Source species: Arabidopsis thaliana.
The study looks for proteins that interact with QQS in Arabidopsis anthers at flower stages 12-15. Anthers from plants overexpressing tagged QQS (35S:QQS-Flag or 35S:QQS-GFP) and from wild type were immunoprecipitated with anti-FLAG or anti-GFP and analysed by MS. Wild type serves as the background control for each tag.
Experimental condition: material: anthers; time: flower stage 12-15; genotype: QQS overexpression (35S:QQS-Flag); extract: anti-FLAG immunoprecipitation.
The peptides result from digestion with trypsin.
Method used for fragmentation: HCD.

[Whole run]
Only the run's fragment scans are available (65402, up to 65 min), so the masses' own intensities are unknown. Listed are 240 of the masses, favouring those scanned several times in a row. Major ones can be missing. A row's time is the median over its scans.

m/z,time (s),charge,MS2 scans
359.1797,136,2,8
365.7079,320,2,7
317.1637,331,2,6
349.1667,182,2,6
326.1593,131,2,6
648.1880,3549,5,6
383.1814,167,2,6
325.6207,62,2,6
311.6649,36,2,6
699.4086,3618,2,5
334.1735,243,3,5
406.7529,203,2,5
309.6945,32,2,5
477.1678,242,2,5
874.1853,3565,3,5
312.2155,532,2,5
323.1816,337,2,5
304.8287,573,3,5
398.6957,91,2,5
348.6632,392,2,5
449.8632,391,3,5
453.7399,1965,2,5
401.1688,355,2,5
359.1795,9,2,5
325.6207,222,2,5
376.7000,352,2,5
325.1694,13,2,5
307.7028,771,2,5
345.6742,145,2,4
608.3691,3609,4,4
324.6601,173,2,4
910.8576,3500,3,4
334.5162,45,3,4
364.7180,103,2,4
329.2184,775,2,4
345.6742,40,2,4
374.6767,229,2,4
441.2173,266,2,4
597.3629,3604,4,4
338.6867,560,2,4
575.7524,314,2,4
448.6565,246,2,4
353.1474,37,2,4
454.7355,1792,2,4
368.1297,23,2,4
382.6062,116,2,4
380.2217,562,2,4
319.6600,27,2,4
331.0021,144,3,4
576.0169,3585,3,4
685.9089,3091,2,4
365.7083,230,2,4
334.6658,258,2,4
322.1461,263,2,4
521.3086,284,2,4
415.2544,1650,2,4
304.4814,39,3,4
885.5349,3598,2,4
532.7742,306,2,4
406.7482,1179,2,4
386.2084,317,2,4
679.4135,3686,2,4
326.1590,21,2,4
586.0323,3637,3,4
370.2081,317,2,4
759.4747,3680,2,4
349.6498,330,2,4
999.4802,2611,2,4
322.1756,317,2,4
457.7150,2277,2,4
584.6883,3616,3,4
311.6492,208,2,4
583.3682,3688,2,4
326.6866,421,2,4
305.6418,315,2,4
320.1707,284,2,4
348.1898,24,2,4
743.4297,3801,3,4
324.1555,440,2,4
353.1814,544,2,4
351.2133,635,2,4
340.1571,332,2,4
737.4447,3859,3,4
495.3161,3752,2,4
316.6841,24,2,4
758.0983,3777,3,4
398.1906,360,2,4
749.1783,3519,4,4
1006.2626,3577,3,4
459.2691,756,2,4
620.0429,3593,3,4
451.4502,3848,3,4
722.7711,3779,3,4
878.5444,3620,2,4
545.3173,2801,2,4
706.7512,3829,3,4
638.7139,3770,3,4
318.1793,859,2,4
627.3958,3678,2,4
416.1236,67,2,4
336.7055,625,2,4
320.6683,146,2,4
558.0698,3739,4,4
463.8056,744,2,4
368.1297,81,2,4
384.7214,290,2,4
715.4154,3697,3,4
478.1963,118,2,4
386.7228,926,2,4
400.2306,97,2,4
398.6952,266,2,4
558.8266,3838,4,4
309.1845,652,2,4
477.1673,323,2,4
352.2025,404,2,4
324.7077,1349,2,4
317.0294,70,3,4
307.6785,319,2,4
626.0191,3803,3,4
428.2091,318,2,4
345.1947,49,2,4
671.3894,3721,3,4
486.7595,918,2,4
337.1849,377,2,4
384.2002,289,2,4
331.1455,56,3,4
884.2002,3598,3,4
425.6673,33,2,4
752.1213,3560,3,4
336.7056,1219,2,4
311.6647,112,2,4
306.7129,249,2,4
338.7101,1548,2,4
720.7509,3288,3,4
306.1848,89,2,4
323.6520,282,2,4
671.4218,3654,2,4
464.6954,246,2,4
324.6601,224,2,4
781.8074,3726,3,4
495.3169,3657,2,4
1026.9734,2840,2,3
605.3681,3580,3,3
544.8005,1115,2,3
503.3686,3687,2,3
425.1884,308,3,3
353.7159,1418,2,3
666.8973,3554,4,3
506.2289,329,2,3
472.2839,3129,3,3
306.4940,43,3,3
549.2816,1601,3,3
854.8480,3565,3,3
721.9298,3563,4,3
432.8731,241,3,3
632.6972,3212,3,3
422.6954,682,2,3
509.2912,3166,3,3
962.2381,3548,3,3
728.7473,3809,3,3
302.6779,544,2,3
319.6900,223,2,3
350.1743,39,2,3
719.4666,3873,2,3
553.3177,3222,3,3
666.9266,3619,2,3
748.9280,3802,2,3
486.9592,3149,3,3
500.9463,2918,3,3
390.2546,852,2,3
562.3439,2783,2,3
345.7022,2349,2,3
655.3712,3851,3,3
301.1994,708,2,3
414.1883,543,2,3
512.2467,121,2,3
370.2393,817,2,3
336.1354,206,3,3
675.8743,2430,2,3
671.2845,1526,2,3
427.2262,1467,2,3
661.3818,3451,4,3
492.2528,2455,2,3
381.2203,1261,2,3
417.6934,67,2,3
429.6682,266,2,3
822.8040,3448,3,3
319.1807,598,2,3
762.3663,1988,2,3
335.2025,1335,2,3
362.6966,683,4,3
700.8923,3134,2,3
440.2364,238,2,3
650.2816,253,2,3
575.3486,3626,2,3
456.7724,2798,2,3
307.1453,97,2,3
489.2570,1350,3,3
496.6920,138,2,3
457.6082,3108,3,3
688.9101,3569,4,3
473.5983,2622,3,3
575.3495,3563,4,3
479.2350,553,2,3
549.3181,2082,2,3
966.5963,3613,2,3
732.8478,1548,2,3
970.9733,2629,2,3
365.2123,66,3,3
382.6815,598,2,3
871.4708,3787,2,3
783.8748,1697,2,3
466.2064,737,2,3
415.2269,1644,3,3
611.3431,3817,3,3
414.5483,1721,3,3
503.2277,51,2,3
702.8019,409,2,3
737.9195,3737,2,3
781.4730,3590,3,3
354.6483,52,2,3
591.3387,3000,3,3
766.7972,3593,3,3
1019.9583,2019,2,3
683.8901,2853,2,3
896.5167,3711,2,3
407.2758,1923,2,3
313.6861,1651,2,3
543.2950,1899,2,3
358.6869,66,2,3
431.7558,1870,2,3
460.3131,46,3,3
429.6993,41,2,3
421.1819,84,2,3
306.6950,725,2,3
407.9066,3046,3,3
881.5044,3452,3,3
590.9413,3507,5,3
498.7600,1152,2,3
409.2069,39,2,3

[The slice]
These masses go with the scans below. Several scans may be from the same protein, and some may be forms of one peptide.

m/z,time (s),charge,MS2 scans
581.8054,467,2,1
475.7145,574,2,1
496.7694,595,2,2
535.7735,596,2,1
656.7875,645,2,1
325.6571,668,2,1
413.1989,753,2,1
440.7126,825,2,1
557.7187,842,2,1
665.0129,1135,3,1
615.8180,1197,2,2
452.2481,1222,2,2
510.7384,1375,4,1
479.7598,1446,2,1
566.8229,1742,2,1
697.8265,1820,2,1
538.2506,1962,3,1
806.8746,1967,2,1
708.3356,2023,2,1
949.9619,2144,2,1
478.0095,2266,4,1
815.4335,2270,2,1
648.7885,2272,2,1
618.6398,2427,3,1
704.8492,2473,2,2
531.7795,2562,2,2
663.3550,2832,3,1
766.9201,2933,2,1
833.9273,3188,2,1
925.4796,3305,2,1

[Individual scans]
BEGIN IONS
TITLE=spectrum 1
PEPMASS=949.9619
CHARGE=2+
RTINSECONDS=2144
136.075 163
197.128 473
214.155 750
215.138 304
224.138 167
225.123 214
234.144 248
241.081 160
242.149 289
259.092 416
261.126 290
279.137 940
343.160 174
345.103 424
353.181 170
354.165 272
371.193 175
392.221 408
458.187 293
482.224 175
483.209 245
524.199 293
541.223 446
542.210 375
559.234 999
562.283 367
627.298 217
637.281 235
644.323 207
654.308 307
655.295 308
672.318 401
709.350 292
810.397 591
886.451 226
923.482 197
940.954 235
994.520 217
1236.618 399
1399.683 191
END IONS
Interpretation: QIEEYGGQAITFGGDVSK (very strong, 99%)
Fragment assignments: immonium Y (136.075); int IT-18 (197.128); a2 (214.155); int IT (215.138); b2-18 (224.138); b2-17 (225.123); y2 (234.144); int EE-18 (241.081); b2 (242.149); int EE (259.092); b3-18 (353.181); b3-17 (354.165); b3 (371.193); b4-18 (482.224); b4-17 (483.209); y6 (562.283); y7 (709.350); y8 (810.397); y9 (923.482); precursor-18^2 (940.954); y10 (994.520); y13 (1236.618); y14 (1399.683)

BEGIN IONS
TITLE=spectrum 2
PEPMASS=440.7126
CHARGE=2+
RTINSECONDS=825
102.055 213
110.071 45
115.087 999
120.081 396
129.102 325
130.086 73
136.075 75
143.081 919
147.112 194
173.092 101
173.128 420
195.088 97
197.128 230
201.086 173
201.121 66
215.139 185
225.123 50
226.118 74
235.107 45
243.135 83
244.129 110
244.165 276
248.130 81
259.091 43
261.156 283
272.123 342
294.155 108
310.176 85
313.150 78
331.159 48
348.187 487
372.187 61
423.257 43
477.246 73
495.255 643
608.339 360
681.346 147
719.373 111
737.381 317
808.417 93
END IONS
Interpretation: not identified

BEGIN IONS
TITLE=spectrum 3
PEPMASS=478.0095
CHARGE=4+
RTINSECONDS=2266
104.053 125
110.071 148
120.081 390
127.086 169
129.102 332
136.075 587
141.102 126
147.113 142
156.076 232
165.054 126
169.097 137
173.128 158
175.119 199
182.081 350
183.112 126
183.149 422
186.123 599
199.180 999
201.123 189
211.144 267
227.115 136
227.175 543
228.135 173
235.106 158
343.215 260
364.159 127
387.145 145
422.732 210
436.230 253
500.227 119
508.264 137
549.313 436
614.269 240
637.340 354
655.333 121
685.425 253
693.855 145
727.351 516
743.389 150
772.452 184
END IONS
Interpretation: NVPIVTYEDIKPHIDR (strong, 90%)
Fragment assignments: immonium H (110.071); immonium Y (136.075); y1 (175.119); a2 (186.123); y5 (637.340); y11^2 (693.855); y12^2 (743.389)

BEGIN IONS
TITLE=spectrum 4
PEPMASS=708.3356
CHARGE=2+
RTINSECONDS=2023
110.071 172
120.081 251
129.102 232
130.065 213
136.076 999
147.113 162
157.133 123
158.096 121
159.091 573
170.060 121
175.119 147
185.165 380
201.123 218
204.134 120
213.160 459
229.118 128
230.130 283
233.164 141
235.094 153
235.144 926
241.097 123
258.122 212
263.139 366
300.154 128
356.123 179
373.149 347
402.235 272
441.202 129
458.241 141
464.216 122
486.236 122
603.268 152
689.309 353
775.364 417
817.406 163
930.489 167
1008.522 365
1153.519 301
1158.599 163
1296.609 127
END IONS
Interpretation: VYSGSFPDVEMGK (strong, 90%)
Fragment assignments: immonium F (120.081); y1-18 (129.102); immonium Y (136.076); y1 (147.113); y2 (204.134); a2 (235.144); b2 (263.139); y4 (464.216); y7 (775.364); y11 (1153.519)

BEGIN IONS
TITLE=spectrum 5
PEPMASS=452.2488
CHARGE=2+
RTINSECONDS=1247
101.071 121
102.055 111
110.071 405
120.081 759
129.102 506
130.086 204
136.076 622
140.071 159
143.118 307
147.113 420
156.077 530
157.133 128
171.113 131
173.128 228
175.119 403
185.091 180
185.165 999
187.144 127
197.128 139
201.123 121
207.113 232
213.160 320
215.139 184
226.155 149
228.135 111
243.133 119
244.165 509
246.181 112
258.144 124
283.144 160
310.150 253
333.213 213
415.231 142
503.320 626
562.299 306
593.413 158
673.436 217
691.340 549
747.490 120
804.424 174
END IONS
Interpretation: VLEFGNPK (very strong, 99%)
Fragment assignments: immonium E (102.055); immonium F (120.081); y1-18 (129.102); y1-17 (130.086); y1 (147.113); a2 (185.165); b2 (213.160); y2-18 (226.155); y2 (244.165); y4 (415.231); y5 (562.299); y6 (691.340); y7 (804.424)

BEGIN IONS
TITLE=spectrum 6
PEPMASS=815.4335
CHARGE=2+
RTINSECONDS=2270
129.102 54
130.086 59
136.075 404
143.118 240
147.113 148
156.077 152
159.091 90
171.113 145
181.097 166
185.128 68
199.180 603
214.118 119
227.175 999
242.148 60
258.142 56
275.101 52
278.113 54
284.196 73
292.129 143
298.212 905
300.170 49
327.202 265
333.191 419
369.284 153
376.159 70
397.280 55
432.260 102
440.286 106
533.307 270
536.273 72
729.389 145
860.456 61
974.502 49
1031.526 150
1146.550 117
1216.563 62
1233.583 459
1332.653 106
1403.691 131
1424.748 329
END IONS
Interpretation: LLAVSDGNNNVTVWK (very strong, 99%)
Fragment assignments: y1-18 (129.102); y1-17 (130.086); int AV-28 (143.118); y1 (147.113); immonium W (159.091); int AV (171.113); int LA (185.128); a2 (199.180); int NV (214.118); b2 (227.175); int AVS (258.142); int LAV (284.196); b3 (298.212); y2 (333.191); a4 (369.284); b4 (397.280); y3 (432.260); y4 (533.307); y6-17 (729.389); y7 (860.456); y8 (974.502); y9 (1031.526); y10 (1146.550); y11-17 (1216.563); y11 (1233.583); y12 (1332.653); y13 (1403.691)

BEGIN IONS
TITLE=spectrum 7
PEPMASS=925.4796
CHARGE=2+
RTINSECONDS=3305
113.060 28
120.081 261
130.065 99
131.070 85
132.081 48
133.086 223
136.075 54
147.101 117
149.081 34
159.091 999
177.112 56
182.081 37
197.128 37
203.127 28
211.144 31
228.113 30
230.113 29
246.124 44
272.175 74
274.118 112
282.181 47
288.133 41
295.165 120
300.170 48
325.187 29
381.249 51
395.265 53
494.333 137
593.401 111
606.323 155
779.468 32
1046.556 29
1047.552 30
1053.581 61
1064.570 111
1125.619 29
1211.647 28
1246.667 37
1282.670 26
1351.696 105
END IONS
Interpretation: VPIALVGENGNFASWLY (very strong, 99%)
Fragment assignments: immonium F (120.081); immonium Y (136.075); immonium W (159.091); y1 (182.081); b2 (197.128); int PI (211.144); int SW-28 (246.124); int WL-28 (272.175); int SW (274.118); int PIA (282.181); y2 (295.165); int WL (300.170); b4 (381.249); int PIAL (395.265); b5 (494.333); b6 (593.401); b8 (779.468); b11-18 (1046.556); b11-17 (1047.552); b11 (1064.570); b12 (1211.647); b13 (1282.670); b14-18 (1351.696)

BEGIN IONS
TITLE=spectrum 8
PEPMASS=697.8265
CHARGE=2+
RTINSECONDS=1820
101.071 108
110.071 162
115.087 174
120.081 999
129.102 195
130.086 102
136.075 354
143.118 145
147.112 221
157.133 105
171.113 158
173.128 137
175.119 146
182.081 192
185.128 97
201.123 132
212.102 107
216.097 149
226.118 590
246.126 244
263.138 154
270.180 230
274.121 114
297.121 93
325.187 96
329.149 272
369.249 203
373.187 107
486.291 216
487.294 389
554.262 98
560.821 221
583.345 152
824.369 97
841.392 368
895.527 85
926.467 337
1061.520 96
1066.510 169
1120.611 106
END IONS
Interpretation: VTGFHNNAPQFY (moderate, 70%)
Fragment assignments: immonium Q (101.071); immonium H (110.071); immonium F (120.081); immonium Y (136.075); a2 (173.128); y1 (182.081); b2 (201.123); y2 (329.149); int PQF (373.187); y4 (554.262); b8-17 (824.369); b8 (841.392); b10 (1066.510)

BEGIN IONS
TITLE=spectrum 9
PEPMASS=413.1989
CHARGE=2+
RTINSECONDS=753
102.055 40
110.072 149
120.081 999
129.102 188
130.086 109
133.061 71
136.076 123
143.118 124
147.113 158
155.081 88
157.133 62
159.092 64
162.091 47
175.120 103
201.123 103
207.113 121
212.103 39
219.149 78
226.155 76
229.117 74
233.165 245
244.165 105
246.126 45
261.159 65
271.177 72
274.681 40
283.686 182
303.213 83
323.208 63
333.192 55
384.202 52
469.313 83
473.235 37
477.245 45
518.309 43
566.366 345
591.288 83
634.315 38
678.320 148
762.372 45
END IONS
Interpretation: FSNGSWK (very strong, 99%)
Fragment assignments: immonium F (120.081); y1-18 (129.102); y1-17 (130.086); y1 (147.113); immonium W (159.092); a2 (207.113); y2 (333.192); y4 (477.245); y5 (591.288); y6 (678.320)

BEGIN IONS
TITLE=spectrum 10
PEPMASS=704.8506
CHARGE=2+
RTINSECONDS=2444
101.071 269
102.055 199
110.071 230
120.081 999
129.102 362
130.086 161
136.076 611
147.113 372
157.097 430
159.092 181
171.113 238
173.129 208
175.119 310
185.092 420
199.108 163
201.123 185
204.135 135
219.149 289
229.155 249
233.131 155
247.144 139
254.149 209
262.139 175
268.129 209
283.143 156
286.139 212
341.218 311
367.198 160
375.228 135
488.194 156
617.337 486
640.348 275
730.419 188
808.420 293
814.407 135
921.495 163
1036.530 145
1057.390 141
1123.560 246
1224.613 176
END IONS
Interpretation: SPTSDIANTFLDK (very strong, 99%)
Fragment assignments: immonium F (120.081); y1-18 (129.102); y1-17 (130.086); y1 (147.113); a2 (157.097); int PT-28 (171.113); b2 (185.092); int PT (199.108); y2 (262.139); b3-18 (268.129); b3 (286.139); y3 (375.228); b5 (488.194); y7 (808.420); y8 (921.495); y9 (1036.530); y10 (1123.560); y11 (1224.613)

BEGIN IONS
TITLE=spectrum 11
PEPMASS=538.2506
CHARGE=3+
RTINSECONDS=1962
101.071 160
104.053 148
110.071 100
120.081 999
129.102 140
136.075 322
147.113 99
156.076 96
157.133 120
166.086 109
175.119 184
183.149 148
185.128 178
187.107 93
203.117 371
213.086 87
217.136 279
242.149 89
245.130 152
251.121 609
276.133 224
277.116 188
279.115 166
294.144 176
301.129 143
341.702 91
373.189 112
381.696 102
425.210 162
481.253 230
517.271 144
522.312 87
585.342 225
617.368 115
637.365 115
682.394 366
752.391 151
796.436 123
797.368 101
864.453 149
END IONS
Interpretation: HYPDNSFDVIYSR (strong, 90%)
Fragment assignments: immonium H (110.071); immonium F (120.081); immonium Y (136.075); y1 (175.119); b2 (301.129); y3 (425.210); y5 (637.365); y6 (752.391)

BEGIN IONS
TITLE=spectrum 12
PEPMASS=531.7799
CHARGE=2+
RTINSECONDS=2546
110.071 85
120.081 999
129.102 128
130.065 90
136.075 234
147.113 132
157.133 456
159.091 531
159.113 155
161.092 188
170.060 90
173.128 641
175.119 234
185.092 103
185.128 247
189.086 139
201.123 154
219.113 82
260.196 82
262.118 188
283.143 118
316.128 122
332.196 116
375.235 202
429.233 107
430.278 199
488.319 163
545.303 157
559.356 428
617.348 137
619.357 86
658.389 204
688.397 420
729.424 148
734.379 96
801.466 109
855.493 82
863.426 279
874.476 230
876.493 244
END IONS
Interpretation: TSWEAILSR (very strong, 99%)
Fragment assignments: immonium W (159.091); a2 (161.092); y1 (175.119); b2 (189.086); y3 (375.235); y7-17^2 (429.233); y4 (488.319); y5 (559.356); y6 (688.397); y7 (874.476)

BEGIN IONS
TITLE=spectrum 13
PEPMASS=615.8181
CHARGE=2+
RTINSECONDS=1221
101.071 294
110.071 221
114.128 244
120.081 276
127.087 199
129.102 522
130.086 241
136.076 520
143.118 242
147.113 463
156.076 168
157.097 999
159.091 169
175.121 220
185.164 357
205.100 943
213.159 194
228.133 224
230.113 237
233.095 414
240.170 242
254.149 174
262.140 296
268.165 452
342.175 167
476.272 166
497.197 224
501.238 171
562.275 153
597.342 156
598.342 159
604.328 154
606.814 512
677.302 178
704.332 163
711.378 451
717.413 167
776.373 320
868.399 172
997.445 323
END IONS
Interpretation: QEANALQTLDK (very strong, 99%)
Fragment assignments: a1 (101.071); y1-18 (129.102); y1-17 (130.086); y1 (147.113); a2 (230.113); y2 (262.140); y4 (476.272); b5-17 (497.197); y5 (604.328); precursor-18^2 (606.814); y6 (717.413)

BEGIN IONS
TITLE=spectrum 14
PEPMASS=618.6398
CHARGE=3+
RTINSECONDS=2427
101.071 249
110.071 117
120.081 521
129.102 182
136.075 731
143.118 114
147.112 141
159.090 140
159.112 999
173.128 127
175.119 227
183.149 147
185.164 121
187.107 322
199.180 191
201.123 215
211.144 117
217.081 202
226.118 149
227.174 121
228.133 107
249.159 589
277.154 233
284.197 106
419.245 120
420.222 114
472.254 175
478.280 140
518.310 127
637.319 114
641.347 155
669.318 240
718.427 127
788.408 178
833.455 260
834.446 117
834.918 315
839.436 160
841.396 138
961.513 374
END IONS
Interpretation: VTGFHNNAPQFYFVGR (strong, 90%)
Fragment assignments: immonium Q (101.071); immonium H (110.071); immonium F (120.081); immonium Y (136.075); a2 (173.128); y1 (175.119); b2 (201.123); y4 (478.280); y5 (641.347); y6 (788.408); b8 (841.396)
Likely also present: YLQDSIVLMR, charge 2, m/z 619.33; its peaks: b2 (277.154); y3 (419.245); y4 (518.310); y6 (718.427); y7 (833.455); y8 (961.513)

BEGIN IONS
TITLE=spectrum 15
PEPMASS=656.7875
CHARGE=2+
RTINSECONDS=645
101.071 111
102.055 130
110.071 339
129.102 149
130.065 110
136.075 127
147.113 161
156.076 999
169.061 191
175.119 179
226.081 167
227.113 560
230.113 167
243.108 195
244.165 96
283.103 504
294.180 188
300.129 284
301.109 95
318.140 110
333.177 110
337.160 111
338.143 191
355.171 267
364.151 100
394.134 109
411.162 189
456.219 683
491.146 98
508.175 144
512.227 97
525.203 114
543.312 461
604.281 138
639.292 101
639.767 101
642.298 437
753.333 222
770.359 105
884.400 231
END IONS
Interpretation: EGNQNQWTQAH (very strong, 99%)
Fragment assignments: immonium Q (101.071); a1 (102.055); immonium H (110.071); y1 (156.076); b2-18 (169.061); y2 (227.113); int TQ (230.113); int NQ (243.108); b3-18 (283.103); int GNQ (300.129); y3-18 (337.160); y3-17 (338.143); y3 (355.171); b4-18 (411.162); y4 (456.219); b5-18 (525.203); y5 (642.298); y6-17 (753.333); y6 (770.359); y7 (884.400)

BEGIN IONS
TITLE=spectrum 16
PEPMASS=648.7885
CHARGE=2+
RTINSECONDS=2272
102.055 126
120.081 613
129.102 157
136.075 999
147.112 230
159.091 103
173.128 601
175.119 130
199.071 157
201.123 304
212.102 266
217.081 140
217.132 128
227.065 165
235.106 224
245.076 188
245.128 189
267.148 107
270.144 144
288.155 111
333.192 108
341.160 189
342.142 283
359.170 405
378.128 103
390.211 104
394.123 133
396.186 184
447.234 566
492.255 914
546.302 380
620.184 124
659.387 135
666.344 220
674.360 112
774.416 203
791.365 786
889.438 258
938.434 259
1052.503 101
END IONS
Interpretation: EDYDDIVGGWK (very strong, 99%)
Fragment assignments: a1 (102.055); y1-18 (129.102); immonium Y (136.075); y1 (147.112); immonium W (159.091); a2 (217.081); b2-18 (227.065); b2 (245.076); y2 (333.192); y3 (390.211); int DYD (394.123); y4 (447.234); y5 (546.302); b5-18 (620.184); y6 (659.387); y7 (774.416); y8 (889.438); y9 (1052.503)

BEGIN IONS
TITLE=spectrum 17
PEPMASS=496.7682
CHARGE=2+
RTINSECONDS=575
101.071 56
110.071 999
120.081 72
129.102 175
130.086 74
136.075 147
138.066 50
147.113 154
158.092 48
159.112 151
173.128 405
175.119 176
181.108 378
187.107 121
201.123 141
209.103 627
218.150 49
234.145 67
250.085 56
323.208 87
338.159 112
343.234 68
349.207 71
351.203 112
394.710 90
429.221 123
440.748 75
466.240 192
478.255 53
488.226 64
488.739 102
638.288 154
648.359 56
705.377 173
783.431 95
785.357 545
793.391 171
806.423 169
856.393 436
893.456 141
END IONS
Interpretation: VSTGGLETTK (very strong, 99%)
Fragment assignments: y1-18 (129.102); y1-17 (130.086); y1 (147.113); a2 (159.112); b2 (187.107); y3 (349.207); y8-18^2 (394.710); y4 (478.255); y6 (648.359); y7 (705.377); y8 (806.423); y9 (893.456)

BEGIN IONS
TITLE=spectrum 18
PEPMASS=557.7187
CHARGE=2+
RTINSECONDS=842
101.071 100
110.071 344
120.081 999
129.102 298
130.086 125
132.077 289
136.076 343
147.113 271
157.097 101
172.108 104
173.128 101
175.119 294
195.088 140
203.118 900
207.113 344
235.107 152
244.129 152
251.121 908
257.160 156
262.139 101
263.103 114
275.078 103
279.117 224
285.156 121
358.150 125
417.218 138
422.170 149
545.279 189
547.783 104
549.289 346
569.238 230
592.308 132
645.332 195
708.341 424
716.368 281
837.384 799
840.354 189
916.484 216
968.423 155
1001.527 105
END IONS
Interpretation: NC[+57.0215]GDVFC[+57.0215]DK (very strong, 99%)
Fragment assignments: immonium F (120.081); y1-18 (129.102); y1-17 (130.086); y1 (147.113); y2-18 (244.129); y2 (262.139); b2 (275.078); y3 (422.170); y4 (569.238); y7 (840.354)
Likely also present: FMEYQNQR, charge 2, m/z 558.25; its peaks: y1 (175.119); b2 (279.117); y3 (417.218); y4 (545.279); y5 (708.341); y6 (837.384); y7 (968.423)

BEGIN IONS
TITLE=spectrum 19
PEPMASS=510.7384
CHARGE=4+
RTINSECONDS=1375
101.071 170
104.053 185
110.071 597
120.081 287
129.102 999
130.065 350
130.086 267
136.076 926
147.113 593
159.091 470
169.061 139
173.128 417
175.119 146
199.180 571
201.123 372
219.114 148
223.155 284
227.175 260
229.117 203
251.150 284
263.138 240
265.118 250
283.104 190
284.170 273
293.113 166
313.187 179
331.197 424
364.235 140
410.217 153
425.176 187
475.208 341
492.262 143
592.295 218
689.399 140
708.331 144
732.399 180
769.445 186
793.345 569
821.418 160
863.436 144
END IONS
Interpretation: EGNQNQWTQAHVFTDHK (weak, 60%)
Fragment assignments: immonium Q (101.071); immonium H (110.071); immonium F (120.081); y1-18 (129.102); y1-17 (130.086); y1 (147.113); immonium W (159.091); b2-18 (169.061); b3-18 (283.104); y2 (284.170); y10^2 (592.295)
Likely also present: HILPLDPSK, charge 2, m/z 510.30; its peaks: b2 (251.150); y3 (331.197); b3 (364.235); b6 (689.399); y7 (769.445)

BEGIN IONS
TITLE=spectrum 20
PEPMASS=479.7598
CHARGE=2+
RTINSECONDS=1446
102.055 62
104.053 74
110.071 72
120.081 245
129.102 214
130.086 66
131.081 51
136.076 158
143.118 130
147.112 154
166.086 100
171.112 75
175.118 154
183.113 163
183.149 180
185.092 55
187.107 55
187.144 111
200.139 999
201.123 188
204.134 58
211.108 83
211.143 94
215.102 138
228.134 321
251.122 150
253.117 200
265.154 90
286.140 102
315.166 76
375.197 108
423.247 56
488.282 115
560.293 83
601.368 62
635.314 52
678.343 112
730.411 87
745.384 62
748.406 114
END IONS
Interpretation: EVELLAER (strong, 90%)
Fragment assignments: a1 (102.055); y1 (175.118); a2 (201.123); b2-18 (211.108); y3 (375.197); y4 (488.282); y5 (601.368); y6 (730.411)

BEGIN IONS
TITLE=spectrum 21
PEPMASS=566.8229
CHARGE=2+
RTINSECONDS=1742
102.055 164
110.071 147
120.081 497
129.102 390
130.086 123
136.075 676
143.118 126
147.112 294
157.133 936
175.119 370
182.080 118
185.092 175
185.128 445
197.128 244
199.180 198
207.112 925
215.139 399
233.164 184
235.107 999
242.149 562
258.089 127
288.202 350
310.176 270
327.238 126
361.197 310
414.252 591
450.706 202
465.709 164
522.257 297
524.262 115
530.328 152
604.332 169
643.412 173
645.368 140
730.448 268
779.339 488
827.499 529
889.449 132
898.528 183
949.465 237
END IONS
Interpretation: LVFLGDQGVGK (moderate, 70%)
Fragment assignments: immonium F (120.081); y1-18 (129.102); y1-17 (130.086); y1 (147.112); b5 (530.328); b6 (645.368)

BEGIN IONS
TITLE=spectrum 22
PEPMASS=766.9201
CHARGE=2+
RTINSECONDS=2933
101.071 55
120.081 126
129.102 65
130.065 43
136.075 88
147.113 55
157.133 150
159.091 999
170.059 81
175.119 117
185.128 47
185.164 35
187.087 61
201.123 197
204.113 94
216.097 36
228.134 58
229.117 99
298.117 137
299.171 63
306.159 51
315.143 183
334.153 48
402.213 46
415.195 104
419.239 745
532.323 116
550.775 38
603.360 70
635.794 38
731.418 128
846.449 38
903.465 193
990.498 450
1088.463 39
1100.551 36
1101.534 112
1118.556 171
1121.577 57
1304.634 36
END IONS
Interpretation: AIGGLTENDFILAAK (weak, 60%)
Fragment assignments: immonium F (120.081); y1-18 (129.102); y1 (147.113); a2 (157.133); b2 (185.128); y2-17 (201.123); b4 (299.171); y10 (1121.577)

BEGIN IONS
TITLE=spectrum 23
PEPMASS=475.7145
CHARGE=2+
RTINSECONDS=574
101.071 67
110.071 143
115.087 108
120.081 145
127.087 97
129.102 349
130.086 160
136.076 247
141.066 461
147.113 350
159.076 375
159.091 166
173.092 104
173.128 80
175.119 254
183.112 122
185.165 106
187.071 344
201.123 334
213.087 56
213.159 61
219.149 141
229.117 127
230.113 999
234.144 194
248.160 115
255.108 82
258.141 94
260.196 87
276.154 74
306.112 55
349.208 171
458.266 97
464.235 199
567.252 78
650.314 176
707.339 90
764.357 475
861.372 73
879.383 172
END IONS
Interpretation: ADGGWDTTK (very strong, 99%)
Fragment assignments: y1-18 (129.102); y1-17 (130.086); y1 (147.113); a2 (159.076); immonium W (159.091); b2 (187.071); y2 (248.160); y3 (349.208); y4 (464.235); y5 (650.314); y6 (707.339); y7 (764.357); y8-18 (861.372); y8 (879.383)

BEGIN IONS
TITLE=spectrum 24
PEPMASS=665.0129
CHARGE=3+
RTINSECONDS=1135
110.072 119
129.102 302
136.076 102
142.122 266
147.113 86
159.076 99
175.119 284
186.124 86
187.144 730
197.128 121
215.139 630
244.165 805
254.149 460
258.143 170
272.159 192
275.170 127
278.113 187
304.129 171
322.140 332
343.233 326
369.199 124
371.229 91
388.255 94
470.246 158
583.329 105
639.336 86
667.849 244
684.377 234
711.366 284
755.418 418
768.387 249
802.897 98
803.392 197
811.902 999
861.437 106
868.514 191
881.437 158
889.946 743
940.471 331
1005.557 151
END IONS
Interpretation: ITGVSNSGGSQHLATLTGHR (very strong, 99%)
Fragment assignments: immonium H (110.072); int TG (159.076); y1 (175.119); a2 (187.144); b2-18 (197.128); b2 (215.139); a3 (244.165); b3-18 (254.149); int TGV (258.143); b3 (272.159); a4 (343.233); y3 (369.199); b4 (371.229); y4 (470.246); y5 (583.329); y12^2 (639.336); y13^2 (667.849); y6 (684.377); y14^2 (711.366); y7 (755.418); y15^2 (768.387); y16-18^2 (802.897); y16-17^2 (803.392); y16^2 (811.902); y17^2 (861.437); y18-17^2 (881.437); y18^2 (889.946); y19^2 (940.471); y9 (1005.557)

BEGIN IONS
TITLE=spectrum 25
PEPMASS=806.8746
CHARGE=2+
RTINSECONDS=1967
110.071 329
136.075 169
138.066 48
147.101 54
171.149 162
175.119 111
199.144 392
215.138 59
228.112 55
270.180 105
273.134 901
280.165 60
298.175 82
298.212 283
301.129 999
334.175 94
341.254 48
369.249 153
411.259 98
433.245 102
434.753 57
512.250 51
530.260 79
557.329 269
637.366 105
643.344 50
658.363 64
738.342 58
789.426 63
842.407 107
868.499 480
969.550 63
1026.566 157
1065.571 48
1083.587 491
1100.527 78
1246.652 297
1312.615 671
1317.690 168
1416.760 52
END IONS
The same neutral mass as scan 11, in a different charge state and at about the same time. Shared peaks include that scan's b2, y1 and y5.
Interpretation: HYPDNSFDVIYSR (strong, 90%)
Fragment assignments: immonium H (110.071); immonium Y (136.075); y1 (175.119); a2 (273.134); b2 (301.129); y5 (637.366); y12^2 (738.342); y9 (1100.527); y11 (1312.615)

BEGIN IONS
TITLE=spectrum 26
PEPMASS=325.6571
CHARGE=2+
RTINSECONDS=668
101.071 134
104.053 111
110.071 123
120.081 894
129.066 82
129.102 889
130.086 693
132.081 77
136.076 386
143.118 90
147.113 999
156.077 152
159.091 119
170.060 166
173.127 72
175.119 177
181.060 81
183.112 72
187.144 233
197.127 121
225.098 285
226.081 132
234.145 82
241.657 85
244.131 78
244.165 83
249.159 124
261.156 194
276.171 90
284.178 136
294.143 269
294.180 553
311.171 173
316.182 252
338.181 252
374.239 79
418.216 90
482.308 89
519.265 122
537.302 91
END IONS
Interpretation: not identified

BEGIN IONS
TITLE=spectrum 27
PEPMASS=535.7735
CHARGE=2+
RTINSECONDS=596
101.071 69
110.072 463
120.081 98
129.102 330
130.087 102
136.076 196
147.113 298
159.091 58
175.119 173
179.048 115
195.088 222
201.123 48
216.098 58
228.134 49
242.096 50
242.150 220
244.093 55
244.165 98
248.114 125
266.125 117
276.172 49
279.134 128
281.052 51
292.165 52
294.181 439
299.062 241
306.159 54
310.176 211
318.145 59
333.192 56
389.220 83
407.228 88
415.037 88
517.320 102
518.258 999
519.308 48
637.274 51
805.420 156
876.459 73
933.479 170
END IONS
Interpretation: HGAPEYIQR (moderate, 80%)
Fragment assignments: immonium Q (101.071); immonium H (110.072); immonium Y (136.076); y1 (175.119); b2 (195.088); b3-18 (248.114); b3 (266.125); b6-18 (637.274); y6 (805.420); y7 (876.459); y8 (933.479)

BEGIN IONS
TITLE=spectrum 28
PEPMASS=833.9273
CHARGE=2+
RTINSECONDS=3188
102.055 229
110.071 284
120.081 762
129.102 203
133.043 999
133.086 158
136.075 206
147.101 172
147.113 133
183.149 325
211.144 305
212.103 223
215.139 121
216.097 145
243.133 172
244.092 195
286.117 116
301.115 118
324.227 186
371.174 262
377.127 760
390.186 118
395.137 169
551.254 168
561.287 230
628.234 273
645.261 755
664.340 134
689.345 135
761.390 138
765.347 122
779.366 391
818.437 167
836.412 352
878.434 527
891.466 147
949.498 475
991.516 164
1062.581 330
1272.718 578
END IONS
Interpretation: FSC[+57.0215]PIILFQGLEDK (very strong, 99%)
Fragment assignments: immonium E (102.055); immonium F (120.081); y1-18 (129.102); immonium C(cam) (133.043); y1 (147.113); int PII (324.227); int C[+57.0215]PI (371.174); b3-18 (377.127); b3 (395.137); y5 (561.287); y6 (689.345); y7 (836.412); y8 (949.498); y9 (1062.581); y11 (1272.718)

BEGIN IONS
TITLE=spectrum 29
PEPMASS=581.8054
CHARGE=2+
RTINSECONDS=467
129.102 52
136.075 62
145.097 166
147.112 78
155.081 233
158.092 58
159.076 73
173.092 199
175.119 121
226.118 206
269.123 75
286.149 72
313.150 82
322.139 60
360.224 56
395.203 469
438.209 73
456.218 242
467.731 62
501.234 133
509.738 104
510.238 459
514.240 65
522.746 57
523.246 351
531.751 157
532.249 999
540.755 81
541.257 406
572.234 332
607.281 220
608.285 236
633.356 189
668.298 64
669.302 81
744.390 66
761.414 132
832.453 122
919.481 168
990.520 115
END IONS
Interpretation: ATASAQTTANVK (very strong, 99%)
Fragment assignments: y1-18 (129.102); a2 (145.097); y1 (147.112); b2-18 (155.081); b2 (173.092); b3-18 (226.118); b4-18 (313.150); y3 (360.224); y6 (633.356); y7-17 (744.390); y7 (761.414); y8 (832.453); y9 (919.481); y10 (990.520)

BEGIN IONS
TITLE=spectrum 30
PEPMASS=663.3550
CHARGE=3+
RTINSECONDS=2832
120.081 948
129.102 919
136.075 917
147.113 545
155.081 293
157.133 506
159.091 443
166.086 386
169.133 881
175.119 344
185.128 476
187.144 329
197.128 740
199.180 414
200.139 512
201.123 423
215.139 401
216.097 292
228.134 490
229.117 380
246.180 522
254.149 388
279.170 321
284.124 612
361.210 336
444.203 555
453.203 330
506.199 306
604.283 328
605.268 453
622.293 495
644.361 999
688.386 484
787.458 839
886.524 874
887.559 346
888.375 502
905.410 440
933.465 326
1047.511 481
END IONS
Interpretation: QEAGHVPADPVVVDLVDVK picked at isotope +1 (strong, 90%)
Fragment assignments: y1-18 (129.102); y1 (147.113); y2 (246.180); int PAD (284.124); y3 (361.210); b9-18^2 (444.203); b9^2 (453.203); b5-17 (506.199); b6-18 (604.283); b6-17 (605.268); b6 (622.293); y6 (688.386); y7 (787.458); y8 (886.524); b9-17 (888.375); b9 (905.410)

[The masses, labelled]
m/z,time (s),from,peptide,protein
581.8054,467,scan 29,ATASAQTTANVK,At5g13450
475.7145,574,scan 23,ADGGWDTTK,SEC13A
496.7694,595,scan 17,VSTGGLETTK,NMT1 (or a close relative)
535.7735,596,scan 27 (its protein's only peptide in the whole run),HGAPEYIQR (uncertain),"At5g04060, if the peptide is right (rests on one peptide)"
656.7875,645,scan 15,EGNQNQWTQAH,SEC13A
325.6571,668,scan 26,unassigned,-
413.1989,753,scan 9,FSNGSWK,SEC13A
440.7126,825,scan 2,unassigned,-
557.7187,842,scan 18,NC[+57.0215]GDVFC[+57.0215]DK,FREE1
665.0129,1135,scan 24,ITGVSNSGGSQHLATLTGHR,SEC13A
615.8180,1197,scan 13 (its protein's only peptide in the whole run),QEANALQTLDK,VPS32.2 (rests on one peptide)
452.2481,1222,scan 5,VLEFGNPK,hypothetical protein (A0A178W6R0)
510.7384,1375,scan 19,EGNQNQWTQAHVFTDHK (uncertain),"SEC13A, if the peptide is right"
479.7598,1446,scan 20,EVELLAER,NMT1
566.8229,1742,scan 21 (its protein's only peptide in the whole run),LVFLGDQGVGK (uncertain),"RABH1A, if the peptide is right (rests on one peptide)"
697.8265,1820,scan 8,VTGFHNNAPQFY (uncertain),"hypothetical protein (A0A7G2F853), if the peptide is right"
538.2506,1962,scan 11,HYPDNSFDVIYSR,NMT1
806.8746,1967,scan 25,HYPDNSFDVIYSR,NMT1
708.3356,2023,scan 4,VYSGSFPDVEMGK,OTU5
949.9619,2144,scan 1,QIEEYGGQAITFGGDVSK,At1g24360
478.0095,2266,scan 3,NVPIVTYEDIKPHIDR,hypothetical protein (A0A7G2F853)
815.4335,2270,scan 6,LLAVSDGNNNVTVWK,SEC13A (or a close relative)
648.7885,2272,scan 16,EDYDDIVGGWK,NMT1
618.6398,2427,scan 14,VTGFHNNAPQFYFVGR,hypothetical protein (A0A7G2F853)
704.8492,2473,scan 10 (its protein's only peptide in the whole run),SPTSDIANTFLDK,hypothetical protein (A0A7G2EAL5) (rests on one peptide)
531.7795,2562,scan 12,TSWEAILSR,hypothetical protein (A0A7G2F853)
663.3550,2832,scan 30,QEAGHVPADPVVVDLVDVK picked at isotope +1,hypothetical protein (A0A7G2F853)
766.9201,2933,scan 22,AIGGLTENDFILAAK (uncertain),"PDL2, if the peptide is right"
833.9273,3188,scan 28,FSC[+57.0215]PIILFQGLEDK,MAB16.20
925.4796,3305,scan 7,VPIALVGENGNFASWLY,At5g13450

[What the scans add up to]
- Scans 3, 12, 14 and 30: 4 peptides of hypothetical protein (AT9943_LOCUS19033, A0A7G2F853). These scans cover residues 61-76, 281-289, 367-385 and 411-426 of its 1795 residues. Scan 8 may belong here too.
- Scans 6, 9, 15, 23 and 24: 5 peptides of Protein transport protein SEC13 homolog A (SEC13A, Q9SRI1). These scans cover residues 37-56, 87-97, 136-144, 193-199 and 273-287 of its 302 residues. 1 of the peptides could also come from a close relative. Scan 19 may belong here too.
- Scans 7 and 29: 2 peptides of ATP synthase subunit O, mitochondrial (At5g13450, Q96251). These scans cover residues 37-65 of its 238 residues.
- Scans 11, 16, 17, 20 and 25: 4 peptides of Phosphoethanolamine N-methyltransferase 1 (NMT1, Q9FR44). These scans cover residues 136-143, 263-272, 343-355 and 460-470 of its 491 residues. 1 of the peptides could also come from a close relative.